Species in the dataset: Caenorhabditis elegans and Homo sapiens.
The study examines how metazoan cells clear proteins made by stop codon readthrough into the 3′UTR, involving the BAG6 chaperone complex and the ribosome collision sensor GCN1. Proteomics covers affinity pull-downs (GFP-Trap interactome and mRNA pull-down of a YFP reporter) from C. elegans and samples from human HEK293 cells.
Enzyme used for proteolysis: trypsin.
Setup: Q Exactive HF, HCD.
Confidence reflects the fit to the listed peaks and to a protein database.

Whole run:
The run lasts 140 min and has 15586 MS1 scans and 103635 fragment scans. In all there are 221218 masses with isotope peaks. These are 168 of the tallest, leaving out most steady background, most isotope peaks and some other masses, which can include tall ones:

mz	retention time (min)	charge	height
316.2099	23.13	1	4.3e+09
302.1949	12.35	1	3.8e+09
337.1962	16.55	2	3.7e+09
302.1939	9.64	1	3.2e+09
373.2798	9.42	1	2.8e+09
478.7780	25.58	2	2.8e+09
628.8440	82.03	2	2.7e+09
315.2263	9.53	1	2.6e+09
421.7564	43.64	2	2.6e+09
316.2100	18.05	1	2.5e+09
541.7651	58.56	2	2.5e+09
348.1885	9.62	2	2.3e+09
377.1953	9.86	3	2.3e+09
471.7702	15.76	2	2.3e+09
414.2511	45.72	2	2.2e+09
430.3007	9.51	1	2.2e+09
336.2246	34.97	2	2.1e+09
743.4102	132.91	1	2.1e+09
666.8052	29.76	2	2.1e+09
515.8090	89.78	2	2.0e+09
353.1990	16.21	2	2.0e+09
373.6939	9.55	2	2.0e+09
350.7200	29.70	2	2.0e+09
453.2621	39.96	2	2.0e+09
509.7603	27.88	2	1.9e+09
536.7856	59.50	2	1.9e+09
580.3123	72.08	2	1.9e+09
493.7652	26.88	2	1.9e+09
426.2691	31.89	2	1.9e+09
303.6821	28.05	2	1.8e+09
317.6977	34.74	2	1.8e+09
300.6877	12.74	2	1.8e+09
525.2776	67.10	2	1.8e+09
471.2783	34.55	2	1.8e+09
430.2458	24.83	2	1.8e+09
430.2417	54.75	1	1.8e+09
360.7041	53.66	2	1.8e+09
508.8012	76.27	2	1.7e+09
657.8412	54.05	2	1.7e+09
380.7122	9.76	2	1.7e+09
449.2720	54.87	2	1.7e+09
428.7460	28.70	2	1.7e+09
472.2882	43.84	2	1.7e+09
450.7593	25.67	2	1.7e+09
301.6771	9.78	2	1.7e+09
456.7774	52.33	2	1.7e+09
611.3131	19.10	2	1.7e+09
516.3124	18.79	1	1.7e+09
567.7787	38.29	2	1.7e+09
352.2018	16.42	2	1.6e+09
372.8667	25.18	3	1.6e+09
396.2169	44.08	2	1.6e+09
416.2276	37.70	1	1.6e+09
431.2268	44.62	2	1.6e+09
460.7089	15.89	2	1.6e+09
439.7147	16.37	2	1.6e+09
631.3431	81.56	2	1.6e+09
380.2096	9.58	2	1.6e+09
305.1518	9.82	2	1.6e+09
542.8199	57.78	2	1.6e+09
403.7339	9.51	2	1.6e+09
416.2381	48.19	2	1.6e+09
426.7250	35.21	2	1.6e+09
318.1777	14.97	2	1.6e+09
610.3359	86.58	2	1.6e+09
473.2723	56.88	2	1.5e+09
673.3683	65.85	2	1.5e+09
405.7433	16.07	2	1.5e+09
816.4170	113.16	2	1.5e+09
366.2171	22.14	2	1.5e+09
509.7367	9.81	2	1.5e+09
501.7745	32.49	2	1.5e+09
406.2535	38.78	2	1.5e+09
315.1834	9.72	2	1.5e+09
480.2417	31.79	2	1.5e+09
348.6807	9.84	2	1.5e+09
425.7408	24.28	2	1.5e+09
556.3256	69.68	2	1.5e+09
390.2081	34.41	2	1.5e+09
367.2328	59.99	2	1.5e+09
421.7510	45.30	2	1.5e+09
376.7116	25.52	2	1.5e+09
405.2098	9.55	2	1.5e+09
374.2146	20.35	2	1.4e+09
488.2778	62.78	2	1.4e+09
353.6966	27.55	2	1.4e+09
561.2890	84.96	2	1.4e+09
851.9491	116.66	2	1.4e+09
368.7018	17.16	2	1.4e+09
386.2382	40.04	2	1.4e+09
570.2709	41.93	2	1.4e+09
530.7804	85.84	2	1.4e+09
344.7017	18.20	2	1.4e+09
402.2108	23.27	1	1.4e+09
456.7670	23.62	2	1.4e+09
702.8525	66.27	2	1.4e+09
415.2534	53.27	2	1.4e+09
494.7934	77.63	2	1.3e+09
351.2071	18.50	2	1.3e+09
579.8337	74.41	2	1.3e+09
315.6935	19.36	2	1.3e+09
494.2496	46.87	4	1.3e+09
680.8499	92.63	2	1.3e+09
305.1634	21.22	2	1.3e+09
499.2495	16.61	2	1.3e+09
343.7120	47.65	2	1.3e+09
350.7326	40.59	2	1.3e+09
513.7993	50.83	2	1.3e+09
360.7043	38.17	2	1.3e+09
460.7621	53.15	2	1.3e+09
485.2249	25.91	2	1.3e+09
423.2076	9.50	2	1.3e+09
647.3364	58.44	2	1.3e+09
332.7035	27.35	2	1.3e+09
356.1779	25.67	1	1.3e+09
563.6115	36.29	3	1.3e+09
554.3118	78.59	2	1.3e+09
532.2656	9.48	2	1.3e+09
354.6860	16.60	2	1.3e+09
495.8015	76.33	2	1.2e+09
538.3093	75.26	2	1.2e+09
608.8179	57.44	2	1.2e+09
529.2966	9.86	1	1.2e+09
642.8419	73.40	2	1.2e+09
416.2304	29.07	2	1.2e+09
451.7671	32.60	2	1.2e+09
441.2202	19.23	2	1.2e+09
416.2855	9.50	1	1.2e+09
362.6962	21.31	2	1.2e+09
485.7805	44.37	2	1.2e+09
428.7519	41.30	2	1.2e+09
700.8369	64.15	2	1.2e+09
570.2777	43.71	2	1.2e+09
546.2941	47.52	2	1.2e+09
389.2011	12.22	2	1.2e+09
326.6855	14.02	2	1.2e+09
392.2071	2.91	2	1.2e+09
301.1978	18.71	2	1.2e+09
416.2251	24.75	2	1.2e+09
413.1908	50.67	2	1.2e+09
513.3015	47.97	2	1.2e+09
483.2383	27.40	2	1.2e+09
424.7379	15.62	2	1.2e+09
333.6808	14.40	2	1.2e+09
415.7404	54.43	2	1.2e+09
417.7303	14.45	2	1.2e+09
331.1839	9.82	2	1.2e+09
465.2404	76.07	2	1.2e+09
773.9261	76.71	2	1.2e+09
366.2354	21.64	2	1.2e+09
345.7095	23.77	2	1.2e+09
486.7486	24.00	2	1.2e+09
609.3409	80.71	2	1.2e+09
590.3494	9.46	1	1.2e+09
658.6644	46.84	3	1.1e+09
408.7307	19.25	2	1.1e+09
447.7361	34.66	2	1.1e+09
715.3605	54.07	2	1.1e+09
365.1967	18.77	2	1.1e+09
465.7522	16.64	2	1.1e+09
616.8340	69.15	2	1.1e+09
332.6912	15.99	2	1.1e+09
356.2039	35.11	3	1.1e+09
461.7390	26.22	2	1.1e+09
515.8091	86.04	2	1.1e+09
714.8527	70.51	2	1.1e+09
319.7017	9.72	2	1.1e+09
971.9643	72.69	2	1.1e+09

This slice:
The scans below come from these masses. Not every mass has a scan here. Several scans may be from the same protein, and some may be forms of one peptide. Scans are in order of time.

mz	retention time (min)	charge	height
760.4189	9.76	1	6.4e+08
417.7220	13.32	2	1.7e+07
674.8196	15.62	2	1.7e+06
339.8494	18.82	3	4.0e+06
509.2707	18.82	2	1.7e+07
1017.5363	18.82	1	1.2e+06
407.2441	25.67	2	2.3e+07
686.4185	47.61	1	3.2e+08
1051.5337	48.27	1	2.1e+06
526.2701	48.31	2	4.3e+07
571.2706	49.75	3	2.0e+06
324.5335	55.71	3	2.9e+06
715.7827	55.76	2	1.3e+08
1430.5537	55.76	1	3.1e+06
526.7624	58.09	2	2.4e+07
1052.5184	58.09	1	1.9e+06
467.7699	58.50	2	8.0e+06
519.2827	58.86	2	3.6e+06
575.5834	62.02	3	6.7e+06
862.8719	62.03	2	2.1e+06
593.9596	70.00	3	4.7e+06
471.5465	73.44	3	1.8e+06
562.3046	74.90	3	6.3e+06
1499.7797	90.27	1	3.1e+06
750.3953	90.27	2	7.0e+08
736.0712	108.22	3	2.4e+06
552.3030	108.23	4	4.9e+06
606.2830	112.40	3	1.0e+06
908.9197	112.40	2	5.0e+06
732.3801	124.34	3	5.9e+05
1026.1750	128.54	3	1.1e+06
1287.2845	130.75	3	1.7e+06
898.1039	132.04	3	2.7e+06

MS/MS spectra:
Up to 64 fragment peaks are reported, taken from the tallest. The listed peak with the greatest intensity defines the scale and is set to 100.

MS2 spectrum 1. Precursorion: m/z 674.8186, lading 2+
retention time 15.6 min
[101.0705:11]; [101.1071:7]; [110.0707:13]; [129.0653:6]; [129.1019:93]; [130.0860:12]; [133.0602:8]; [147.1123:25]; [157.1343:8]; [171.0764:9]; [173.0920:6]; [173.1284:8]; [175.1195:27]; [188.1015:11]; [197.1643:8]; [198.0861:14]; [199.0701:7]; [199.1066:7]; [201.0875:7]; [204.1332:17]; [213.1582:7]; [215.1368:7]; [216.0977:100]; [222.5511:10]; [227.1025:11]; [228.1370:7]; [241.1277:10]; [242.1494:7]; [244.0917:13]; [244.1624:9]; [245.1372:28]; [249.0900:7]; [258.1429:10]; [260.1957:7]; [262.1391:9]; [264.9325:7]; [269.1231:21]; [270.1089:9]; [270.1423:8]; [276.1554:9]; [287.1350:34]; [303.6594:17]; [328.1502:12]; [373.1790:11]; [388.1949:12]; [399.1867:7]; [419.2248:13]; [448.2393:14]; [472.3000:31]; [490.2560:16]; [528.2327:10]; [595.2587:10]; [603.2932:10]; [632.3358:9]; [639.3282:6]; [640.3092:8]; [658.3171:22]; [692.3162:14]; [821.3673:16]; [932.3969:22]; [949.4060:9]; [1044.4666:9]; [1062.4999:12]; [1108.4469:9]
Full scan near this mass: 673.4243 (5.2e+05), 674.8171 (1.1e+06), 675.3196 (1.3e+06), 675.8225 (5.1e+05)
First choice: NTAIQESDASQGK (prob. 99%)
From: Protein SHQ1 homolog (SHQ1, Q6PI26, Homo sapiens)
Marked peaks: 216.0977 (b2), 129.1019 (y1-18), 287.1350 (b3), 147.1123 (y1), 932.3969 (y9-17), 269.1231 (b3-18), 204.1332 (y2), 821.3673 (y8), 490.2560 (y5), 198.0861 (b2-18), 692.3162 (y7), 419.2248 (y4), 130.0860 (y1-17), 1062.4999 (y10), 101.0705 (Imm-Q), 188.1015 (a2), 949.4060 (y9), 270.1089 (b3-17), 199.0701 (b2-17), 101.1071 (Imm-K)

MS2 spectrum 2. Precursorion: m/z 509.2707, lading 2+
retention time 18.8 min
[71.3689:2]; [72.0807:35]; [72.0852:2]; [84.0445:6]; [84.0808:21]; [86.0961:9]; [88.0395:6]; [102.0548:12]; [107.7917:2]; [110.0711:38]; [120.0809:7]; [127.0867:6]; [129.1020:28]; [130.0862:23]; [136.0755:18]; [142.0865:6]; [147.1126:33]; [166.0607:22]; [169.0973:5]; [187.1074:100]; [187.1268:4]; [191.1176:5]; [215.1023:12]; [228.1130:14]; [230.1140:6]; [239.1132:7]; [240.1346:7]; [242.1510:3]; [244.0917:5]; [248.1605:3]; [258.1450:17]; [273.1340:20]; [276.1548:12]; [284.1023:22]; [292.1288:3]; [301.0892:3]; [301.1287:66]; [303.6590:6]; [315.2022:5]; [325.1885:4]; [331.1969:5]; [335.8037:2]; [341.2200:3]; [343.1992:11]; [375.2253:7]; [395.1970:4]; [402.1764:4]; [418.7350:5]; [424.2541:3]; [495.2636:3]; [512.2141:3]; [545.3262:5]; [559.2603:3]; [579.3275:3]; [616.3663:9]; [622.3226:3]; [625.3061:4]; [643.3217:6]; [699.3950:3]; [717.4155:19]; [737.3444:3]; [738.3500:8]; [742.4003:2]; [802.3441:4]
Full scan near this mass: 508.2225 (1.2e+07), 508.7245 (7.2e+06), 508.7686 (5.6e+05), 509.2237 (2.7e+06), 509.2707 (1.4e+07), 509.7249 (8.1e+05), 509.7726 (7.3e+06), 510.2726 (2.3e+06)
First choice: YHTAGLVEK (prob. 99%)
From: Unconventional myosin-XIX (MYO19, Q96H55, Homo sapiens)
Marked peaks: 301.1287 (b2), 110.0711 (Imm-H), 72.0807 (Imm-V), 147.1126 (y1), 129.1020 (y1-18), 130.0862 (y1-17), 84.0808 (Imm-K-17), 273.1340 (a2), 717.4155 (y7), 136.0755 (Imm-Y), 258.1450 (y2-18), 102.0548 (Imm-E), 276.1548 (y2), 343.1992 (internal-TAGL), 86.0961 (Imm-L/I), 616.3663 (y6), 375.2253 (y3), 239.1132 (internal-HT), 84.0445 (Imm-E-18), 230.1140 (internal-TAG), 643.3217 (b6), 418.7350 (y8-18^2), 545.3262 (y5), 402.1764 (b3), 625.3061 (b6-18), 341.2200 (internal-AGLV), 242.1510 (internal-AGL), 699.3950 (y7-18)

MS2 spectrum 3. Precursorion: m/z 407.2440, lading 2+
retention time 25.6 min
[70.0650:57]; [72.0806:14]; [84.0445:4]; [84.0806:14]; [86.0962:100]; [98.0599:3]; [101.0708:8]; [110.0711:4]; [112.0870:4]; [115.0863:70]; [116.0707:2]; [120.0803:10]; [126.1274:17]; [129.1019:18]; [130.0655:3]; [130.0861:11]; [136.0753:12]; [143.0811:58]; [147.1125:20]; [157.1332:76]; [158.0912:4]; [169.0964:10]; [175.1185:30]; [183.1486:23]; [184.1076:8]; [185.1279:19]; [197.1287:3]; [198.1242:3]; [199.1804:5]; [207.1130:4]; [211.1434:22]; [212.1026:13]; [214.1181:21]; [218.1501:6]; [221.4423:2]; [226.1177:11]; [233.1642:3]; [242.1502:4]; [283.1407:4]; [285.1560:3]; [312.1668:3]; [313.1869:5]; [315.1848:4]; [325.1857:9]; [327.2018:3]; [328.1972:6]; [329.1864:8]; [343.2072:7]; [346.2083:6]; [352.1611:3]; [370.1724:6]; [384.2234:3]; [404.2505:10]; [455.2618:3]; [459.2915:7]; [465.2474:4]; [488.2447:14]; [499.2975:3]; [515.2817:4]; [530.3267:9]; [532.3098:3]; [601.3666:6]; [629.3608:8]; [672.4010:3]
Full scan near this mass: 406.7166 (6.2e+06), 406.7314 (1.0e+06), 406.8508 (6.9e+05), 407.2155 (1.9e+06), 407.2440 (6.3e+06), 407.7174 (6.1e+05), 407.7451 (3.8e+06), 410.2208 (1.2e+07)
First choice: ALPQGSIK (prob. 99%)
From: Unconventional myosin-XIX (MYO19, Q96H55, Homo sapiens)
Marked peaks: 86.0962 (Imm-L/I), 157.1332 (a2), 70.0650 (Imm-P), 147.1125 (y1), 185.1279 (b2), 129.1019 (y1-18), 84.0806 (Imm-K-17), 130.0861 (y1-17), 404.2505 (y4), 101.0708 (Imm-Q), 629.3608 (y6), 370.1724 (internal-PQGS), 515.2817 (y5-17), 315.1848 (y6^2), 84.0445 (Imm-Q-17), 283.1407 (internal-PQG), 532.3098 (y5)

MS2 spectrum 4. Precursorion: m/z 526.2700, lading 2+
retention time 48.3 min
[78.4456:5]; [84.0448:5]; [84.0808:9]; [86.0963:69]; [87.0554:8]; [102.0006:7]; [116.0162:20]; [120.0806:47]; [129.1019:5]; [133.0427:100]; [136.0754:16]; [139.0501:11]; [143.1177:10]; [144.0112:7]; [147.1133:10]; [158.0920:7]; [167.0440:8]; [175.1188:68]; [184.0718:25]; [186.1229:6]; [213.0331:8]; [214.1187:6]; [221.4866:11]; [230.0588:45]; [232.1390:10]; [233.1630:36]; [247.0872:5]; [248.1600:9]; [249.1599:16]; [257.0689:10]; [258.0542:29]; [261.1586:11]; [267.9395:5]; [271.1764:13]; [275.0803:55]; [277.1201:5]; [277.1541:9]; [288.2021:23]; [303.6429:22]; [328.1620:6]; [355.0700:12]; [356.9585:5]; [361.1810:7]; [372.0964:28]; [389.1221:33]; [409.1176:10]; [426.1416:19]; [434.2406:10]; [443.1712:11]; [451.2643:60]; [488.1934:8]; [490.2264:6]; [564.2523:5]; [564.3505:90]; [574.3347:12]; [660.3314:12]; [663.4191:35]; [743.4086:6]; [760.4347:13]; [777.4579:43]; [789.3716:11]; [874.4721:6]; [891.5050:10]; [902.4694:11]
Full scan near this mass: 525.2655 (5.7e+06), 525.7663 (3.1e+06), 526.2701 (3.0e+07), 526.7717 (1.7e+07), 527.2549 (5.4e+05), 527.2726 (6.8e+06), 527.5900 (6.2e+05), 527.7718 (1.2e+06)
First choice: C[Carbamidomethyl]NNVLYIR (prob. 99%)
From: Small nuclear ribonucleoprotein F (SNRPF, P62306, Homo sapiens)
Marked peaks: 133.0427 (a1), 564.3505 (y4), 86.0963 (Imm-L/I), 175.1188 (y1), 451.2643 (y3), 275.0803 (b2), 777.4579 (y6), 663.4191 (y5), 389.1221 (b3), 258.0542 (b2-17), 372.0964 (b3-17), 288.2021 (y2), 249.1599 (internal-LY-28), 136.0754 (Imm-Y), 760.4347 (y6-17), 271.1764 (y2-17), 257.0689 (b2-18), 891.5050 (y7), 434.2406 (y3-17), 277.1541 (internal-LY), 87.0554 (Imm-N), 488.1934 (b4), 158.0920 (y1-17), 874.4721 (y7-17), 328.1620 (internal-NNV), 214.1187 (internal-NV), 186.1229 (internal-NV-28), 247.0872 (a2)
Apparently also in the isolation window: LFEAVEEGR (2+), giving 232.1390 (y2), 261.1586 (b2), 361.1810 (y3), 490.2264 (y4), 660.3314 (y6), 789.3716 (y7)

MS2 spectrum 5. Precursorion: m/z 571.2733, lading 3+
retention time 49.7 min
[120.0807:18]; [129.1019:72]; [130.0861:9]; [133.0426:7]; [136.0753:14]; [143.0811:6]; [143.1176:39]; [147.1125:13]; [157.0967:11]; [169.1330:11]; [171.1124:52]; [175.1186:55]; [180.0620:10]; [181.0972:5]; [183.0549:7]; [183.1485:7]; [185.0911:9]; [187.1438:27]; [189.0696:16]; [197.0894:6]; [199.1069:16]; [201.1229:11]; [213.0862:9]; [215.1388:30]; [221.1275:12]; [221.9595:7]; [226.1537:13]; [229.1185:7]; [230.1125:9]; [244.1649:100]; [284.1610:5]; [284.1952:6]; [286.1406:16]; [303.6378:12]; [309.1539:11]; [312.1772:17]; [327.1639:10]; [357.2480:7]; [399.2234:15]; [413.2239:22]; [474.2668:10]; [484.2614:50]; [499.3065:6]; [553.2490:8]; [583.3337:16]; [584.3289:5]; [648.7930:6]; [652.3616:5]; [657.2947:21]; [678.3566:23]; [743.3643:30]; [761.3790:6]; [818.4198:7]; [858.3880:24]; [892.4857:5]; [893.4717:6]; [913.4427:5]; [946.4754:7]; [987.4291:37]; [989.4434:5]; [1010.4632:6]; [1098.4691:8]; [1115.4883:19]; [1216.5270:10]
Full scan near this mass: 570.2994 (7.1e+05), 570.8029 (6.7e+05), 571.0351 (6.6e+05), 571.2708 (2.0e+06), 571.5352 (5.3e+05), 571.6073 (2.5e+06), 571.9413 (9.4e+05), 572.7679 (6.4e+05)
First choice: LGLDPTQEDC[Carbamidomethyl]VATHR (prob. 99%)
From: Hexokinase-2 (HK2, P52789, Homo sapiens)
Marked peaks: 175.1186 (y1), 171.1124 (b2), 484.2614 (y4), 143.1176 (a2), 987.4291 (y8), 743.3643 (y6), 858.3880 (y7), 413.2239 (y3), 657.2947 (y11^2), 1115.4883 (y9), 312.1772 (y2), 199.1069 (internal-PT), 583.3337 (y5), 286.1406 (internal-GLD), 399.2234 (b4), 309.1539 (internal-PTQ-18), 201.1229 (internal-LD-28), 327.1639 (internal-PTQ), 1216.5270 (y10), 185.0911 (internal-DP-28), 230.1125 (internal-TQ), 213.0862 (internal-DP), 1098.4691 (y9-17), 229.1185 (internal-LD), 133.0426 (Imm-C(cam)), 284.1952 (b3), 181.0972 (internal-PT-18)

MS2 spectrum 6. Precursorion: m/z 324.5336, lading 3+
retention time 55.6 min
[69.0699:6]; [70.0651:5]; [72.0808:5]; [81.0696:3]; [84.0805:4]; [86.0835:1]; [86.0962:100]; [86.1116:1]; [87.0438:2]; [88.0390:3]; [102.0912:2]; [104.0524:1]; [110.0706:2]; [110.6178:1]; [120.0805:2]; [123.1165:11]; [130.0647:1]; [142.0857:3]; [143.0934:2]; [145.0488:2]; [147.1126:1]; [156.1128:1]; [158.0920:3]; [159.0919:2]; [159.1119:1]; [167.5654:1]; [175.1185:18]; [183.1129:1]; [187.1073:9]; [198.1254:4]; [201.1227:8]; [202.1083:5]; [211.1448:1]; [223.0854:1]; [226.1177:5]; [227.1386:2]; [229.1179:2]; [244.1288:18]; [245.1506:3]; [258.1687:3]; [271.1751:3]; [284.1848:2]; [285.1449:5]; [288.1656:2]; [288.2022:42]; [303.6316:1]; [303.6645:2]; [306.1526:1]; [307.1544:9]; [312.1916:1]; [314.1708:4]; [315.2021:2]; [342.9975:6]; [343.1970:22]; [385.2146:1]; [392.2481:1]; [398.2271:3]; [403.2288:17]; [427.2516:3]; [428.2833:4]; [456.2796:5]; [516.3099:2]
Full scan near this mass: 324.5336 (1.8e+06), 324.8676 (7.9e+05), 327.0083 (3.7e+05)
First choice: GK[Carboxymethyl]VLIDIR (prob. 75%)
From: Activated RNA polymerase II transcriptional coactivator p15 (SUB1, P53999, Homo sapiens), if the peptide is right
Marked peaks: 86.0962 (Imm-L/I), 288.2022 (y2), 343.1970 (b3), 244.1288 (b2), 175.1185 (y1), 403.2288 (y3), 201.1227 (internal-ID-28), 72.0808 (Imm-V), 226.1177 (b2-18), 456.2796 (b4), 428.2833 (a4), 271.1751 (y2-17), 158.0920 (y1-17), 88.0390 (Imm-D), 229.1179 (internal-ID), 516.3099 (y4), 315.2021 (y5^2), 385.2146 (y3-18)

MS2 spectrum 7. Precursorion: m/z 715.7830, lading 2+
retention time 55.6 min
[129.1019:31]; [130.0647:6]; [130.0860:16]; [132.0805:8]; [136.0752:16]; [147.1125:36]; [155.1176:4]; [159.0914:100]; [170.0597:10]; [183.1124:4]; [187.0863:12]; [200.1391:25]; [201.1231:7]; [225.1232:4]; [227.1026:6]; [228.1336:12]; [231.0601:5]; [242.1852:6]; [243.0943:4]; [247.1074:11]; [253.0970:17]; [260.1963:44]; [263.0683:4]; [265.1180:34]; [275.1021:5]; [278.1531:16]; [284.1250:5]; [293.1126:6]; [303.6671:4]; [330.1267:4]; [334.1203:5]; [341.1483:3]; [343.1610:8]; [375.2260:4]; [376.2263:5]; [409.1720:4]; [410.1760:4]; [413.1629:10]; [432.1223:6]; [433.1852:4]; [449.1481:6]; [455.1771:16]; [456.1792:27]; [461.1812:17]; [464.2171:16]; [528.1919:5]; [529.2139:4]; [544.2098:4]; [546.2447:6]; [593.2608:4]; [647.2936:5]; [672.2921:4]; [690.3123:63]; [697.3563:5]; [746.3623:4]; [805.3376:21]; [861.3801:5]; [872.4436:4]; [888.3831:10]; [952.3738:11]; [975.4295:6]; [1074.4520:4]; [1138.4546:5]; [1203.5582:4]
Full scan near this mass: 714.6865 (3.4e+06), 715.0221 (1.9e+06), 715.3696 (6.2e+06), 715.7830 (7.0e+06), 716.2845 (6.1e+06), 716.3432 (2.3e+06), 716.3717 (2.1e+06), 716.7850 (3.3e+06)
First choice: EYWM[Oxidation]DPEGEMK (prob. 99%)
From: Activated RNA polymerase II transcriptional coactivator p15 (SUB1, P53999, Homo sapiens)
Marked peaks: 159.0914 (Imm-W), 690.3123 (y6), 147.1125 (y1), 265.1180 (a2), 129.1019 (y1-18), 805.3376 (y7), 461.1812 (b3-18), 278.1531 (y2), 464.2171 (y4), 136.0752 (Imm-Y), 130.0860 (y1-17), 952.3738 (y8), 227.1026 (internal-PE), 293.1126 (b2), 449.1481 (internal-WM[Oxidation]D), 275.1021 (b2-18), 284.1250 (internal-PEG), 1138.4546 (y9), 334.1203 (internal-WM[Oxidation]), 1074.4520 (y9-64), 593.2608 (y5), 263.0683 (internal-M[Oxidation]D), 544.2098 (internal-PEGEM)

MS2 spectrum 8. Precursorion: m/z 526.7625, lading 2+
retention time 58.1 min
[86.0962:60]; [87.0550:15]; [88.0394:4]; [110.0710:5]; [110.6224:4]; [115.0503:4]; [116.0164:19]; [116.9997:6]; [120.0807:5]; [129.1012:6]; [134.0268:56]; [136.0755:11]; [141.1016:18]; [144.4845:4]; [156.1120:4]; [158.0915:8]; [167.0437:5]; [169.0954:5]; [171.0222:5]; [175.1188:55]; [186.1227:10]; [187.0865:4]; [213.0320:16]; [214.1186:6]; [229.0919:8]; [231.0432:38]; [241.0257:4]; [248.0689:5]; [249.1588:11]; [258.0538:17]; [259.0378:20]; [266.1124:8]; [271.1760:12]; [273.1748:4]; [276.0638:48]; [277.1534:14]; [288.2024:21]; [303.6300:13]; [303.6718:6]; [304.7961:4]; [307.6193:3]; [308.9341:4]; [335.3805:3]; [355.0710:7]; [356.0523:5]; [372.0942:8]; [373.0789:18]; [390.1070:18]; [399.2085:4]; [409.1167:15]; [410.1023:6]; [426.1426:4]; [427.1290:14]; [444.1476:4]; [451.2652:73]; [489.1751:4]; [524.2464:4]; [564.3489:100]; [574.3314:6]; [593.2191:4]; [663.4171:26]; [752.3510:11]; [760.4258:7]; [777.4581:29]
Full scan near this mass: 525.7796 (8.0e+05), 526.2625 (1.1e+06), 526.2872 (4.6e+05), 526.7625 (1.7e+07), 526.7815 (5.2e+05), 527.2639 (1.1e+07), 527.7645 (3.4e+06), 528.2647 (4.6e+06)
Compared with scan 4, this peptide measures about 0.99 Da heavier. Recurring here: scan 4's y1, y2, y3, y4, y5 and y6. Shifted by that mass: scan 4's b2 to 276.0638, b3 to 390.1070, b4 to 489.1751.
First choice: C[Carbamidomethyl]N[Deamidated]NVLYIR (prob. 99%)
From: Small nuclear ribonucleoprotein F (SNRPF, P62306, Homo sapiens)
Marked peaks: 564.3489 (y4), 451.2652 (y3), 86.0962 (Imm-L/I), 175.1188 (y1), 276.0638 (b2), 777.4581 (y6), 663.4171 (y5), 288.2024 (y2), 259.0378 (b2-17), 373.0789 (b3-17), 390.1070 (b3), 258.0538 (b2-18), 87.0550 (Imm-N), 277.1534 (internal-LY), 271.1760 (y2-17), 136.0755 (Imm-Y), 249.1588 (internal-LY-28), 186.1227 (internal-NV-28), 158.0915 (y1-17), 372.0942 (b3-18), 760.4258 (y6-17), 214.1186 (internal-NV), 248.0689 (a2), 489.1751 (b4)

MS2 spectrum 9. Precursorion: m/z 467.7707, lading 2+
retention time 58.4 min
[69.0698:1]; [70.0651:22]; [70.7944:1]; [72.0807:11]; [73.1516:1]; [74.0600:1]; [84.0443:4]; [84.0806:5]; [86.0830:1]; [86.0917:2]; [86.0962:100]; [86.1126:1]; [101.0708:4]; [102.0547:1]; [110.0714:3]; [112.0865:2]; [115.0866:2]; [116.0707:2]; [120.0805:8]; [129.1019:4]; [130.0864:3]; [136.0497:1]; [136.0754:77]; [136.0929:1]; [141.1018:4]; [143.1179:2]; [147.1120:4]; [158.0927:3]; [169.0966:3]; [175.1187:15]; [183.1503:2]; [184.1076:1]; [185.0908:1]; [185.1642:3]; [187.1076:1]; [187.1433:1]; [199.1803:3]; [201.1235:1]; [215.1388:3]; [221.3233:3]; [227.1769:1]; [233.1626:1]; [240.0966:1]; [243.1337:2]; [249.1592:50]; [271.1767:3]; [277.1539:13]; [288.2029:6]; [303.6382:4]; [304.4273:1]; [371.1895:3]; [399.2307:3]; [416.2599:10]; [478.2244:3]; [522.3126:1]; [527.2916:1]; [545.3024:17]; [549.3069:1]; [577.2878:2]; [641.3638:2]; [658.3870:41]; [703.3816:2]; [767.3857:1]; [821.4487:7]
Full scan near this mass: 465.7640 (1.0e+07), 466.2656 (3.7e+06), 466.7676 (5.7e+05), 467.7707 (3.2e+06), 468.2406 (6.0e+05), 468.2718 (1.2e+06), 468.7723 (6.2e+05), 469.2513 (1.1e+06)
First choice: LYLEQLR (prob. 99%)
From: U3 small nucleolar RNA-interacting protein 2 (RRP9, O43818, Homo sapiens)
Marked peaks: 86.0962 (Imm-L/I), 136.0754 (Imm-Y), 249.1592 (a2), 658.3870 (y5), 545.3024 (y4), 175.1187 (y1), 277.1539 (b2), 416.2599 (y3), 821.4487 (y6), 288.2029 (y2), 84.0443 (Imm-E-18), 101.0708 (Imm-Q), 158.0927 (y1-17), 215.1388 (internal-LE-28), 371.1895 (internal-LEQ), 271.1767 (y2-17), 399.2307 (y3-17), 243.1337 (internal-LE), 641.3638 (y5-17), 112.0865 (Imm-R-17), 102.0547 (Imm-E), 527.2916 (y4-18)

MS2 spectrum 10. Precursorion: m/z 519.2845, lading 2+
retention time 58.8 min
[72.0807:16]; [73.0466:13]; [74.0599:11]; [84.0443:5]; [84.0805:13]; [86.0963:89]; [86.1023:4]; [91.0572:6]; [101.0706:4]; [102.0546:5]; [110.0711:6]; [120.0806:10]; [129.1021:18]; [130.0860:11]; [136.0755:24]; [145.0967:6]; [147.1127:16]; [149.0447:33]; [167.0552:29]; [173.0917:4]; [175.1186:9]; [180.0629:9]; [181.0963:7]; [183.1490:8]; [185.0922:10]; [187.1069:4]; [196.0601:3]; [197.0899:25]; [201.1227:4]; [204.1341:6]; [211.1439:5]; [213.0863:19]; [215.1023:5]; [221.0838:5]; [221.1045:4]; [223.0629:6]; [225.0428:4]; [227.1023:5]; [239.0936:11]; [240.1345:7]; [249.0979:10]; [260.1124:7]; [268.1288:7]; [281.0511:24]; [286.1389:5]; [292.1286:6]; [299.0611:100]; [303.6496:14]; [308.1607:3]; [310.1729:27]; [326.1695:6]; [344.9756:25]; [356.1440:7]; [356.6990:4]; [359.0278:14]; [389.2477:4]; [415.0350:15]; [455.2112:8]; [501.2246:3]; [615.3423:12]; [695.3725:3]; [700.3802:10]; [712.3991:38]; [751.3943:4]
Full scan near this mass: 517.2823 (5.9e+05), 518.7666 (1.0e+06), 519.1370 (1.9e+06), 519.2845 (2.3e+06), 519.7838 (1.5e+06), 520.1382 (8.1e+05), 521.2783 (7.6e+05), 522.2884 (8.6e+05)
First choice: DPIPPELTR (prob. 98%)
From: Unconventional myosin-XIX (MYO19, Q96H55, Homo sapiens)
Marked peaks: 86.0963 (Imm-L/I), 712.3991 (y6), 213.0863 (b2), 615.3423 (y5), 74.0599 (Imm-T), 185.0922 (a2), 175.1186 (y1), 326.1695 (b3), 84.0443 (Imm-E-18), 102.0546 (Imm-E), 356.6990 (y6^2), 389.2477 (y3), 308.1607 (b3-18), 695.3725 (y6-17)

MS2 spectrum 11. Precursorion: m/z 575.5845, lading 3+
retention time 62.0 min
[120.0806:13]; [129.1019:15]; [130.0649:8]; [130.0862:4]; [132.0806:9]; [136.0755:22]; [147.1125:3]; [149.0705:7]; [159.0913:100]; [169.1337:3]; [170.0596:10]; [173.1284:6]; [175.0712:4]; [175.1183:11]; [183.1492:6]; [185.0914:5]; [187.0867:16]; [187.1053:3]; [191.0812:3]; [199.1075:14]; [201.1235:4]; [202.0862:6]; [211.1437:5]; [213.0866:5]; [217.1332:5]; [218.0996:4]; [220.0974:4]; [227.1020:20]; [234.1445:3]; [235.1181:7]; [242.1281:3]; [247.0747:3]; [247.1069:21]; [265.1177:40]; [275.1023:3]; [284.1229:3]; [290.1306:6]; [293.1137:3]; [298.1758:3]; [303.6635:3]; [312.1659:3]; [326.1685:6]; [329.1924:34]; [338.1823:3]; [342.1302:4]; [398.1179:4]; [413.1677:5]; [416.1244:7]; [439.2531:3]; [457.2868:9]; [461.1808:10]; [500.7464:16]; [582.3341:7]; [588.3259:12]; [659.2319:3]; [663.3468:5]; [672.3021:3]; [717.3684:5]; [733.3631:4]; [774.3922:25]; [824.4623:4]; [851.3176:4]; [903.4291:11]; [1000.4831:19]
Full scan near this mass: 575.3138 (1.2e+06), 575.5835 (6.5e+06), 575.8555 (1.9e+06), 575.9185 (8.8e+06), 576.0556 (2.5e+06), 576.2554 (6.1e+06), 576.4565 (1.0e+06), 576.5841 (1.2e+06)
First choice: EYWMDPEGEMKPGR (prob. 99%)
From: Activated RNA polymerase II transcriptional coactivator p15 (SUB1, P53999, Homo sapiens)
Marked peaks: 159.0913 (Imm-W), 265.1177 (a2), 329.1924 (y3), 774.3922 (y7), 136.0755 (Imm-Y), 227.1020 (internal-PE), 1000.4831 (y9), 500.7464 (y9^2), 199.1075 (internal-PE-28), 588.3259 (y5), 175.1183 (y1), 903.4291 (y8), 461.1808 (b3-18), 457.2868 (y4), 185.0914 (internal-DP-28), 717.3684 (y6), 213.0866 (internal-DP), 413.1677 (internal-PEGE), 342.1302 (internal-DPE), 293.1137 (b2), 284.1229 (internal-PEG), 672.3021 (internal-PEGEMK), 247.0747 (internal-MD), 275.1023 (b2-18), 312.1659 (y3-17)

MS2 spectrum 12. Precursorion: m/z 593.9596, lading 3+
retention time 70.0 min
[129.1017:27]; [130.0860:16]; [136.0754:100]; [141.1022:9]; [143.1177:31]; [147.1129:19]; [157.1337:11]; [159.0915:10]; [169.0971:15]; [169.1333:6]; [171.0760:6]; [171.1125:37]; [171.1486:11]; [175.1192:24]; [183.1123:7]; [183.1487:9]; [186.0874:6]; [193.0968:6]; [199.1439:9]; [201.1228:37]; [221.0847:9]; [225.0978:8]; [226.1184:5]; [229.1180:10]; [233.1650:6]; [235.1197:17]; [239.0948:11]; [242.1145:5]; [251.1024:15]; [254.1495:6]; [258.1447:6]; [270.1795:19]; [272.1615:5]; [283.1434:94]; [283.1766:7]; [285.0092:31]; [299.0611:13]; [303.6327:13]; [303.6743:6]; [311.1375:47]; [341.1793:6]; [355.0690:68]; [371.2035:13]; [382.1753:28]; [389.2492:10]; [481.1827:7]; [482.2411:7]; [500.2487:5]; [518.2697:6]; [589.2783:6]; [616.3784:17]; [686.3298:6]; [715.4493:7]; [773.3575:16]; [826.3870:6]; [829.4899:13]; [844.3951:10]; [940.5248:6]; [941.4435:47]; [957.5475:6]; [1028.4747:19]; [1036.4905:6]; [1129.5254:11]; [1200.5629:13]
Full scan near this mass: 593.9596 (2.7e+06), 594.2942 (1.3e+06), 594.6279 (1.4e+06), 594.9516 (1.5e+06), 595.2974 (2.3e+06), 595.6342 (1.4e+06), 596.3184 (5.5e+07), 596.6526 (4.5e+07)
First choice: FYAVVATSPASWESHK (prob. 99%)
From: Unconventional myosin-XIX (MYO19, Q96H55, Homo sapiens)
Marked peaks: 136.0754 (Imm-Y), 283.1434 (a2), 941.4435 (y8), 311.1375 (b2), 171.1125 (internal-AV), 143.1177 (internal-AV-28), 382.1753 (b3), 129.1017 (y1-18), 270.1795 (internal-AVV), 147.1129 (y1), 1028.4747 (y9), 773.3575 (y6), 130.0860 (y1-17), 169.0971 (internal-PA), 371.2035 (y3), 1200.5629 (y11), 1129.5254 (y10), 171.1486 (internal-VV-28), 844.3951 (y7), 159.0915 (Imm-W), 141.1022 (internal-PA-28), 199.1439 (internal-VV), 225.0978 (internal-SH), 826.3870 (y7-18), 686.3298 (y5), 254.1495 (internal-VAT-18), 272.1615 (internal-VAT), 500.2487 (y4), 242.1145 (y4-17^2)

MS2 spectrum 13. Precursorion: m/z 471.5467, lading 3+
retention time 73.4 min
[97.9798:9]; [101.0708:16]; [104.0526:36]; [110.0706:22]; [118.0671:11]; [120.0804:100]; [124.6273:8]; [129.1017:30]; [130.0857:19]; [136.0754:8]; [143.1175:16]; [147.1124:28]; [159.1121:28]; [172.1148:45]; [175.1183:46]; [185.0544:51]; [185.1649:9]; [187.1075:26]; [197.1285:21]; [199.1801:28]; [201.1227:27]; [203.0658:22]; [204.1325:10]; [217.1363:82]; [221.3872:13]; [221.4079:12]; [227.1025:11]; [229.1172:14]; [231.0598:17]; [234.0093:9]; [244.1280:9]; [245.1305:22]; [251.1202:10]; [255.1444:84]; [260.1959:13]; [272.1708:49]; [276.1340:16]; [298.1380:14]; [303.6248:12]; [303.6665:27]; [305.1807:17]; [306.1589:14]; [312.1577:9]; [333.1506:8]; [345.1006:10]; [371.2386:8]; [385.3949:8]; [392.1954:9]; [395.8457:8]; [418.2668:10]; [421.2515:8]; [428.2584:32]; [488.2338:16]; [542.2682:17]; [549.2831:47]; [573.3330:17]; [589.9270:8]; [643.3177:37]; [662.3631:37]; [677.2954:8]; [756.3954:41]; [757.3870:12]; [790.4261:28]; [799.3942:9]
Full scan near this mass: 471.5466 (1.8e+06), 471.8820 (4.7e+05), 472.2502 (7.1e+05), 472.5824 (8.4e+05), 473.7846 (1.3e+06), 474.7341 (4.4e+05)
First choice: DDNMFQIGK[Carboxymethyl]MR (prob. 75%)
From: Activated RNA polymerase II transcriptional coactivator p15 (SUB1, P53999, Homo sapiens), if the peptide is right
Marked peaks: 120.0804 (Imm-F), 549.2831 (y4), 175.1183 (y1), 662.3631 (y5), 104.0526 (Imm-M), 790.4261 (y6), 203.0658 (a2), 231.0598 (b2), 101.0708 (Imm-Q), 306.1589 (y2), 345.1006 (b3)

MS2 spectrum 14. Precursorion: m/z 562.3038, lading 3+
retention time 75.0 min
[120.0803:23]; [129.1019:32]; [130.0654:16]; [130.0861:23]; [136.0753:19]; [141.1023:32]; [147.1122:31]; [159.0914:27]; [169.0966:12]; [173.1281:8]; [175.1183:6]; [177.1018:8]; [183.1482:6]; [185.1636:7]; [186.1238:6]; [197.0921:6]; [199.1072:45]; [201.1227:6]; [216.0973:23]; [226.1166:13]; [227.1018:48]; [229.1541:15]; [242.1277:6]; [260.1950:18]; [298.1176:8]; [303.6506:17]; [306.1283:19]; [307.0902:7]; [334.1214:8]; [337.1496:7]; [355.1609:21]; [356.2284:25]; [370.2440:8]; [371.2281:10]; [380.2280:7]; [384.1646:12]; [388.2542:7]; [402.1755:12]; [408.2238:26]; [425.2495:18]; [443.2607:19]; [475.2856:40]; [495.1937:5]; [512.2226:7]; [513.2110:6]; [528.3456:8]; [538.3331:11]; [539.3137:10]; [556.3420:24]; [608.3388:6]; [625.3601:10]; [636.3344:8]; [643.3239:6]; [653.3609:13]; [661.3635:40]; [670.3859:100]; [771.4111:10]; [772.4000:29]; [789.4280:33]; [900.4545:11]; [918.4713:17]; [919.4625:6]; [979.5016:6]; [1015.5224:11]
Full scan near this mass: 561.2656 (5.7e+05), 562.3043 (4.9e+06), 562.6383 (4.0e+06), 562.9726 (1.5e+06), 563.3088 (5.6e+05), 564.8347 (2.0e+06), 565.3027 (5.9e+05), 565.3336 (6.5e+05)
First choice: [Carbamidomethyl]-KGISLNPEQWSQLK (prob. 35%) / K[Carbamidomethyl]GISLNPEQWSQLK (prob. 35%)
Localization is not certain.
From: Activated RNA polymerase II transcriptional coactivator p15 (SUB1, P53999, Homo sapiens), if the peptide is right
Marked peaks (best match): 670.3859 (b6), 227.1018 (internal-PE), 199.1072 (internal-PE-28), 661.3635 (y5), 475.2856 (y4), 789.4280 (y6), 129.1019 (y1-18), 147.1122 (y1), 772.4000 (y6-17), 159.0914 (Imm-W), 356.2284 (b3), 556.3420 (b5), 130.0861 (y1-17), 216.0973 (internal-SQ), 355.1609 (internal-PEQ), 443.2607 (b4), 425.2495 (b4-18), 260.1950 (y2), 918.4713 (y7), 226.1166 (b2-17), 653.3609 (b6-17), 384.1646 (internal-QWS-18), 402.1755 (internal-QWS), 1015.5224 (y8), 900.4545 (y7-18), 538.3331 (b5-18), 371.2281 (y3-17), 771.4111 (y6-18), 539.3137 (b5-17), 370.2440 (y3-18), 173.1281 (internal-IS-28), 528.3456 (a5), 388.2542 (y3), 337.1496 (internal-PEQ-18), 201.1227 (internal-IS), 186.1238 (b1)

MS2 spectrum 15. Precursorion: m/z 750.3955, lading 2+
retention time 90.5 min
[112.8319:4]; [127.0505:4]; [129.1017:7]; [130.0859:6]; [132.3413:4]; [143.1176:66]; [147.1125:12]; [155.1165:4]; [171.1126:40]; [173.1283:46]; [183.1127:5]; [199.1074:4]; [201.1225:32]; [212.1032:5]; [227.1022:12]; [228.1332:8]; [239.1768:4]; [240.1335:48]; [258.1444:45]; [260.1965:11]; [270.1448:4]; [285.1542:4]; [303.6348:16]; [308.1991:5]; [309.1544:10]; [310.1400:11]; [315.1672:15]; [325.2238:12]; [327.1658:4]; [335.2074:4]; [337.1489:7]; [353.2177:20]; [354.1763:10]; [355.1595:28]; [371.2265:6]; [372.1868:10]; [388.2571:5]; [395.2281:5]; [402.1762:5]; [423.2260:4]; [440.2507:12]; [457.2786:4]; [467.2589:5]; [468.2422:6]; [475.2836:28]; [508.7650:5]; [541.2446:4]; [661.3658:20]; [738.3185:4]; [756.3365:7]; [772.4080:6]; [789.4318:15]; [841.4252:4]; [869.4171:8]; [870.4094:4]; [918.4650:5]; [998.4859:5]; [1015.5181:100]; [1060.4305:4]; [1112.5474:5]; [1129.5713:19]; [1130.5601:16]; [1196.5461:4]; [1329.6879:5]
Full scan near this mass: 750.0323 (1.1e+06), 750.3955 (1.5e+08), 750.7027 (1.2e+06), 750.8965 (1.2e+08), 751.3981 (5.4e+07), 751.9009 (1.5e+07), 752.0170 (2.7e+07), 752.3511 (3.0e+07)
First choice: GISLNPEQWSQLK (prob. 99%)
From: Activated RNA polymerase II transcriptional coactivator p15 (SUB1, P53999, Homo sapiens)
Marked peaks: 1015.5181 (y8), 143.1176 (a2), 240.1335 (b3-18), 173.1283 (internal-IS-28), 258.1444 (b3), 171.1126 (b2), 201.1225 (internal-IS), 475.2836 (y4), 355.1595 (internal-PEQ), 661.3658 (y5), 353.2177 (b4-18), 1129.5713 (y9), 315.1672 (internal-SLN), 789.4318 (y6), 147.1125 (y1), 227.1022 (internal-PE), 260.1965 (y2), 228.1332 (internal-LN), 337.1489 (internal-PEQ-18), 129.1017 (y1-18), 772.4080 (y6-17), 130.0859 (y1-17), 468.2422 (b5-17), 371.2265 (b4), 467.2589 (b5-18), 388.2571 (y3), 1329.6879 (y11), 1112.5474 (b10), 918.4650 (y7), 183.1127 (internal-IS-18), 212.1032 (internal-NP), 998.4859 (y8-17), 402.1762 (internal-QWS), 457.2786 (y4-18), 199.1074 (internal-PE-28)

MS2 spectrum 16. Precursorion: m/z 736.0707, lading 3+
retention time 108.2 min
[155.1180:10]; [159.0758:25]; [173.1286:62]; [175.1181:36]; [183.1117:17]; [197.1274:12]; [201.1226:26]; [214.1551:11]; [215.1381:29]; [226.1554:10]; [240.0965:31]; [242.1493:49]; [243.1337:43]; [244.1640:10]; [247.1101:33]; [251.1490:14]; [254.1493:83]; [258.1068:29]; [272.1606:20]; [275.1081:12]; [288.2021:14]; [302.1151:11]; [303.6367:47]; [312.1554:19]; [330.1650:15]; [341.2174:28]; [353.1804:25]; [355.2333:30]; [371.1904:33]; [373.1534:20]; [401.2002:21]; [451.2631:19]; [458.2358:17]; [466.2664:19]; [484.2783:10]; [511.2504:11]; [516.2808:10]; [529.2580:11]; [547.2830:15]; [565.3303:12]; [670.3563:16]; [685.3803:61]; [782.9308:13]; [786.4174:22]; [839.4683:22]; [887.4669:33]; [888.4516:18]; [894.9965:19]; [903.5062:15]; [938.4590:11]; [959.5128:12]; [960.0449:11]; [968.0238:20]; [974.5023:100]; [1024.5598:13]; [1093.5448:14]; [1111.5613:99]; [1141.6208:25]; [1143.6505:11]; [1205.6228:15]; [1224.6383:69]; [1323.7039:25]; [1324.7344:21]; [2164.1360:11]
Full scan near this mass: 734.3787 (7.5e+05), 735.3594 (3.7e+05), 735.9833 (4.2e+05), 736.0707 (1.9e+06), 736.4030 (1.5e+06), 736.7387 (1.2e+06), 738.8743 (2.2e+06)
First choice: ASLEQLLQVLHSTTPHYIR (prob. 99%)
From: Unconventional myosin-XIX (MYO19, Q96H55, Homo sapiens)
Marked peaks: 974.5023 (y8), 1111.5613 (y9), 254.1493 (b3-18), 1224.6383 (y10), 173.1286 (internal-SL-28), 685.3803 (y5), 242.1493 (internal-QL), 243.1337 (internal-LE), 175.1181 (y1), 371.1904 (internal-LEQ), 887.4669 (y7), 240.0965 (internal-EQ-18), 355.2333 (internal-QLL), 215.1381 (internal-LE-28), 258.1068 (internal-EQ), 341.2174 (internal-LQV), 201.1226 (internal-SL), 159.0758 (b2), 1323.7039 (y11), 353.1804 (internal-LEQ-18), 786.4174 (y6), 839.4683 (y14^2), 401.2002 (b4), 968.0238 (y16^2), 272.1606 (b3), 312.1554 (internal-SLE-18), 451.2631 (y3), 894.9965 (y15-17^2), 183.1117 (internal-SL-18), 330.1650 (internal-SLE), 903.5062 (y15^2), 547.2830 (y9-18^2), 251.1490 (internal-LH), 288.2021 (y2), 1093.5448 (y9-18), 782.9308 (y13^2), 1024.5598 (y17^2), 959.5128 (y16-17^2), 511.2504 (b5-18), 529.2580 (b5), 214.1551 (internal-QL-28), 244.1640 (a3)

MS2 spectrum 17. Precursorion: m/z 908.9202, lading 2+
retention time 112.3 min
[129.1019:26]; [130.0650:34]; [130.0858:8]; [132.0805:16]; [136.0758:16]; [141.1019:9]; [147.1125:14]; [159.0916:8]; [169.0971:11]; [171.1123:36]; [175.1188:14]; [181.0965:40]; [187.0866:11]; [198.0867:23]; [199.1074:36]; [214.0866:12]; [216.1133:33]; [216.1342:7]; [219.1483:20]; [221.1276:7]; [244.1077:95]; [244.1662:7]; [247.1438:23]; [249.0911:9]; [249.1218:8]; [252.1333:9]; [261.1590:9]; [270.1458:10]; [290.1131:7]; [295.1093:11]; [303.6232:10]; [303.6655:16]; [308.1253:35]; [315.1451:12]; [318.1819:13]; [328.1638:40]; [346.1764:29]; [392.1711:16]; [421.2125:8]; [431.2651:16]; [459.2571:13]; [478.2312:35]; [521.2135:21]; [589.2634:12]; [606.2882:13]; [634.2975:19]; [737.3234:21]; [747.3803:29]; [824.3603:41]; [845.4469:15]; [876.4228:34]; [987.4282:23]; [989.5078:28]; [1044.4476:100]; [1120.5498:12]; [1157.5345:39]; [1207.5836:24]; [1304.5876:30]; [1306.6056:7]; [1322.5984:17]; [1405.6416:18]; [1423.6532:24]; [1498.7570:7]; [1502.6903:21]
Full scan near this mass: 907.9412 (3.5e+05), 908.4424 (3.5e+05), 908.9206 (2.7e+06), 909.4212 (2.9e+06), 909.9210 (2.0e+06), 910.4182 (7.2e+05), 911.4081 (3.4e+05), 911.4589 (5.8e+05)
First choice: VFM[Oxidation]TDSMLELLEC[Carbamidomethyl]GR (prob. 90%)
From: Unconventional myosin-XIX (MYO19, Q96H55, Homo sapiens)
Marked peaks: 876.4228 (y7), 1304.5876 (y11-18), 747.3803 (y6), 989.5078 (y8), 1207.5836 (y10), 1423.6532 (y12), 247.1438 (b2), 521.2135 (y4), 219.1483 (a2), 634.2975 (y5), 1405.6416 (y12-18), 1322.5984 (y11), 392.1711 (y3), 175.1188 (y1), 1120.5498 (y9)

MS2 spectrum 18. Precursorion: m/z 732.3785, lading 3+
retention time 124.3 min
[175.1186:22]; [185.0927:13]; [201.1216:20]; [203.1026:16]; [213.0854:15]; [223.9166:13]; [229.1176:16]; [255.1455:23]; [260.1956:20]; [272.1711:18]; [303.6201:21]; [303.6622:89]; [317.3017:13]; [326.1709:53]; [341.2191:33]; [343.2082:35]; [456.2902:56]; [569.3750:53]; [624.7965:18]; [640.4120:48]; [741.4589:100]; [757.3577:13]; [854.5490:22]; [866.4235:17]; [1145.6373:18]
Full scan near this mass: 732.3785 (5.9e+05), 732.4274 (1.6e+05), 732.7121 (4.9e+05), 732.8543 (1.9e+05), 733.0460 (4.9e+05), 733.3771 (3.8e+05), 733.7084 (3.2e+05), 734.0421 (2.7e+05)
First choice: ETPGQHFEGLNMLTALLAPR (prob. 90%)
From: Protein SHQ1 homolog (SHQ1, Q6PI26, Homo sapiens)
Marked peaks: 741.4589 (y7), 456.2902 (y4), 569.3750 (y5), 640.4120 (y6), 343.2082 (y3), 255.1455 (y2-17), 854.5490 (y8), 175.1186 (y1), 272.1711 (y2), 203.1026 (a2), 213.0854 (b2-18)

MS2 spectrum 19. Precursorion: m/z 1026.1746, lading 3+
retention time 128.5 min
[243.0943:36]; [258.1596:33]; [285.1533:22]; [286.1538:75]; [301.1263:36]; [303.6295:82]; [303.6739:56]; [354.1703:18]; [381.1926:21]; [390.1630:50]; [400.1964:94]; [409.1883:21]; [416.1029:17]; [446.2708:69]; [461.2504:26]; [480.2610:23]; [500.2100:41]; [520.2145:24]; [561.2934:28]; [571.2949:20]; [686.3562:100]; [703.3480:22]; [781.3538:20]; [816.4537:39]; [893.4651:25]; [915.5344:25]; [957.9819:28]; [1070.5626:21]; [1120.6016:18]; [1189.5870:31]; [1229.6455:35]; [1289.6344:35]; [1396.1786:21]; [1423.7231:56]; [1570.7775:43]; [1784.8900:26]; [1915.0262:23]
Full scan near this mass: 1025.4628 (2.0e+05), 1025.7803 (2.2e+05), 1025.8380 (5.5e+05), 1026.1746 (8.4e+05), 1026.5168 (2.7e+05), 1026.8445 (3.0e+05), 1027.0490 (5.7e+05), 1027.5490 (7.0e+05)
First choice: VWNVAEN[Deamidated]SYVETLFGHQDAVAALDALSR (prob. 30%)
From: U3 small nucleolar RNA-interacting protein 2 (RRP9, O43818, Homo sapiens), if the peptide is right
Marked peaks: 400.1964 (b3), 286.1538 (b2), 446.2708 (y4), 1423.7231 (y14), 1570.7775 (y15), 816.4537 (y8), 301.1263 (internal-WN), 1229.6455 (y12), 258.1596 (a2), 1189.5870 (y22^2), 561.2934 (y5), 285.1533 (internal-NVA), 1396.1786 (y26^2)

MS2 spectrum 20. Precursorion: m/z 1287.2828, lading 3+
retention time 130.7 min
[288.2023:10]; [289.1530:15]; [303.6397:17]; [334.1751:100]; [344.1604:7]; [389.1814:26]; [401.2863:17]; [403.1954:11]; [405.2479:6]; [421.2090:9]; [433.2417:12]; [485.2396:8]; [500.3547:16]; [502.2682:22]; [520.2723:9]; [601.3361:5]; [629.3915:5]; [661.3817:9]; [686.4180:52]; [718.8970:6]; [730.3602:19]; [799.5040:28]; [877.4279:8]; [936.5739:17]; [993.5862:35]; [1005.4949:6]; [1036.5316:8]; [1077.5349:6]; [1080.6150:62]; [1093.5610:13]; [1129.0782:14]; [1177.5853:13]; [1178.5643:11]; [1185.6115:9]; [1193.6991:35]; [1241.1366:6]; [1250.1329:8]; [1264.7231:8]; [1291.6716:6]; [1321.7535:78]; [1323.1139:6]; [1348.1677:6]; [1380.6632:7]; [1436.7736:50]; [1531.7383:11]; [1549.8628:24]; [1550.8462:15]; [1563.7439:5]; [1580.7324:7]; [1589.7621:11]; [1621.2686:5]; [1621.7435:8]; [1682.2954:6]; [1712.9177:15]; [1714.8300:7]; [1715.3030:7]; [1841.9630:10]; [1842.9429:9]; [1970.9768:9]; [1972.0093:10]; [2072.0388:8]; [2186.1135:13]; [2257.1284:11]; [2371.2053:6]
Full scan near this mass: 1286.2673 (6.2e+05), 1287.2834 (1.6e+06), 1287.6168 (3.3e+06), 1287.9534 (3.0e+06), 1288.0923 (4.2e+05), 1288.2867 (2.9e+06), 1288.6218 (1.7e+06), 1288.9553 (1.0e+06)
First choice: GYLVSVDGYM[Oxidation]NM[Oxidation]QLANTEEYIDGALSGHLGEVLIR (prob. 99%)
From: Small nuclear ribonucleoprotein F (SNRPF, P62306, Homo sapiens)
Marked peaks: 334.1751 (b3), 1321.7535 (y13), 1080.6150 (y10), 686.4180 (y6), 1436.7736 (y14), 993.5862 (y9), 1193.6991 (y11), 799.5040 (y7), 389.1814 (internal-M[Oxidation]QL), 1549.8628 (y15), 502.2682 (b5-18), 401.2863 (y3), 936.5739 (y8), 500.3547 (y4), 1712.9177 (y16), 1129.0782 (y21^2), 1093.5610 (y20^2), 2186.1135 (y20), 433.2417 (b4), 2257.1284 (y21), 1531.7383 (y28-64^2), 1841.9630 (y17), 288.2023 (y2), 1185.6115 (y22^2), 520.2723 (b5), 661.3817 (y13^2), 1036.5316 (y19^2), 1264.7231 (y12), 2072.0388 (y19), 405.2479 (a4), 718.8970 (y14^2), 1241.1366 (y23-17^2), 1563.7439 (y28^2), 1621.2686 (y29^2), 601.3361 (b6-18), 629.3915 (y5)

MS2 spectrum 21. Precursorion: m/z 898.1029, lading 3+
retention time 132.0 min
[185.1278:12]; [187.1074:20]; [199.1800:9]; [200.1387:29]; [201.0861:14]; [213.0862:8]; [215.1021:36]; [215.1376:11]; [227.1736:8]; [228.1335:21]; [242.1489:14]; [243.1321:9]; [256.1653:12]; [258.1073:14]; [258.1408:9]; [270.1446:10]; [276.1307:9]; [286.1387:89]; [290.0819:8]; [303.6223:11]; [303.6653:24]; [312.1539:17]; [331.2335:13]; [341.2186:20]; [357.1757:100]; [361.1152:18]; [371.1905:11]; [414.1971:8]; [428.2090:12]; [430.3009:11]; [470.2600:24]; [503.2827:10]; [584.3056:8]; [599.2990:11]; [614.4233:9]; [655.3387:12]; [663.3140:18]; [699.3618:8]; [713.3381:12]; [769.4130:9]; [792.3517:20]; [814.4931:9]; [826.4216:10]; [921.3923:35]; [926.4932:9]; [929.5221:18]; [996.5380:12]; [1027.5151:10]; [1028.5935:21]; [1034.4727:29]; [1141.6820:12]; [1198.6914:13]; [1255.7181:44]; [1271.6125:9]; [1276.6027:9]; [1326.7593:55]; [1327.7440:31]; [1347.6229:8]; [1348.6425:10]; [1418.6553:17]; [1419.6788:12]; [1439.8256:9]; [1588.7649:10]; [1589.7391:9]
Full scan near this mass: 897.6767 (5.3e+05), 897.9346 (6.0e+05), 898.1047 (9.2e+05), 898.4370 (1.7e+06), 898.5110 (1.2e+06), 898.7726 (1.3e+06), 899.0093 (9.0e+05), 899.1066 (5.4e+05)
First choice: NILIM[Oxidation]AGDEASTIAEIIEEC[Carbamidomethyl]GGLEK (prob. 90%)
From: Importin subunit alpha-4 (KPNA3, O00505, Homo sapiens)
Marked peaks: 921.3923 (y8), 1034.4727 (y9), 200.1387 (a2), 228.1335 (b2), 792.3517 (y7), 341.2186 (b3), 663.3140 (y6), 655.3387 (b6-17), 503.2827 (y5), 826.4216 (b8-18), 258.1408 (y2-18), 1276.6027 (y11), 1347.6229 (y12), 584.3056 (b5-17)
Apparently also in the isolation window: DVAAIAGGLVDAEALVALK (2+), giving 215.1021 (b2), 286.1387 (b3), 331.2335 (y3), 357.1757 (b4), 430.3009 (y4), 470.2600 (b5), 614.4233 (y6), 929.5221 (y9), 1028.5935 (y10), 1141.6820 (y11), 1198.6914 (y12), 1255.7181 (y13), 1326.7593 (y14)

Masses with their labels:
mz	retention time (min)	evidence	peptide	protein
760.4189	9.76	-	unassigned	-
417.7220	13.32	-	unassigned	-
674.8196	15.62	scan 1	NTAIQESDASQGK	SHQ1
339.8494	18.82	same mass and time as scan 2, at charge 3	YHTAGLVEK	MYO19
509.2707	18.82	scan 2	YHTAGLVEK	MYO19
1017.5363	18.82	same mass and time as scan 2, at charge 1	YHTAGLVEK	MYO19
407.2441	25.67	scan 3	ALPQGSIK	MYO19
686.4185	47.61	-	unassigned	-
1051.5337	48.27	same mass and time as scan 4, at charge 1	C[Carbamidomethyl]NNVLYIR	SNRPF
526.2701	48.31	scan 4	C[Carbamidomethyl]NNVLYIR	SNRPF
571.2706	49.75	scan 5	LGLDPTQEDC[Carbamidomethyl]VATHR	HK2
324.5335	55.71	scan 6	GK[Carboxymethyl]VLIDIR (uncertain)	SUB1, if the peptide is right
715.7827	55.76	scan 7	EYWM[Oxidation]DPEGEMK	SUB1
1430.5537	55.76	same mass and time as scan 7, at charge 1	EYWM[Oxidation]DPEGEMK	SUB1
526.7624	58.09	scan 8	C[Carbamidomethyl]N[Deamidated]NVLYIR	SNRPF
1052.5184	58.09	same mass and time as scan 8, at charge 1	C[Carbamidomethyl]N[Deamidated]NVLYIR	SNRPF
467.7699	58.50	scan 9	LYLEQLR	RRP9
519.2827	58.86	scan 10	DPIPPELTR	MYO19
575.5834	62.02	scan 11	EYWMDPEGEMKPGR	SUB1
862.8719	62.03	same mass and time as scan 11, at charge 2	EYWMDPEGEMKPGR	SUB1
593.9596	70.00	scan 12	FYAVVATSPASWESHK	MYO19
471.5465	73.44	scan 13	DDNMFQIGK[Carboxymethyl]MR (uncertain)	SUB1, if the peptide is right
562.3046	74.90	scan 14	[Carbamidomethyl]-KGISLNPEQWSQLK (only a guess)	SUB1, if the peptide is right
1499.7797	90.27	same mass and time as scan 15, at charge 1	GISLNPEQWSQLK	SUB1
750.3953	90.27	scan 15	GISLNPEQWSQLK	SUB1
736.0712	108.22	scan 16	ASLEQLLQVLHSTTPHYIR	MYO19
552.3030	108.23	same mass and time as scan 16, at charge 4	ASLEQLLQVLHSTTPHYIR	MYO19
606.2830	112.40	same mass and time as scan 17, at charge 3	VFM[Oxidation]TDSMLELLEC[Carbamidomethyl]GR	MYO19
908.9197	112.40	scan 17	VFM[Oxidation]TDSMLELLEC[Carbamidomethyl]GR	MYO19
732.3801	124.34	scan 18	ETPGQHFEGLNMLTALLAPR	SHQ1
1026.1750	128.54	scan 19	VWNVAEN[Deamidated]SYVETLFGHQDAVAALDALSR (only a guess)	RRP9, if the peptide is right
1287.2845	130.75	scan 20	GYLVSVDGYM[Oxidation]NM[Oxidation]QLANTEEYIDGALSGHLGEVLIR	SNRPF
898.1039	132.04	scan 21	NILIM[Oxidation]AGDEASTIAEIIEEC[Carbamidomethyl]GGLEK	KPNA3

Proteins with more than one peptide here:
- Scans 1 and 18: 2 peptides of Protein SHQ1 homolog (SHQ1, Q6PI26, Homo sapiens). These scans cover residues 79-98 and 512-524 of its 577 residues.
- Scans 2, 3, 10, 12, 16 and 17: 6 peptides of Unconventional myosin-XIX (MYO19, Q96H55, Homo sapiens). These scans cover residues 148-163, 538-546, 549-557, 600-618, 743-757 and 916-923 of its 970 residues.
- Scans 4, 8 and 20: 2 peptides of Small nuclear ribonucleoprotein F (SNRPF, P62306, Homo sapiens). These scans cover residues 31-73 of its 86 residues.
- Scans 7, 11 and 15: 3 peptides of Activated RNA polymerase II transcriptional coactivator p15 (SUB1, P53999, Homo sapiens). These scans cover residues 87-100 and 102-114 of its 127 residues. Scans 6, 13 and 14 may belong here too.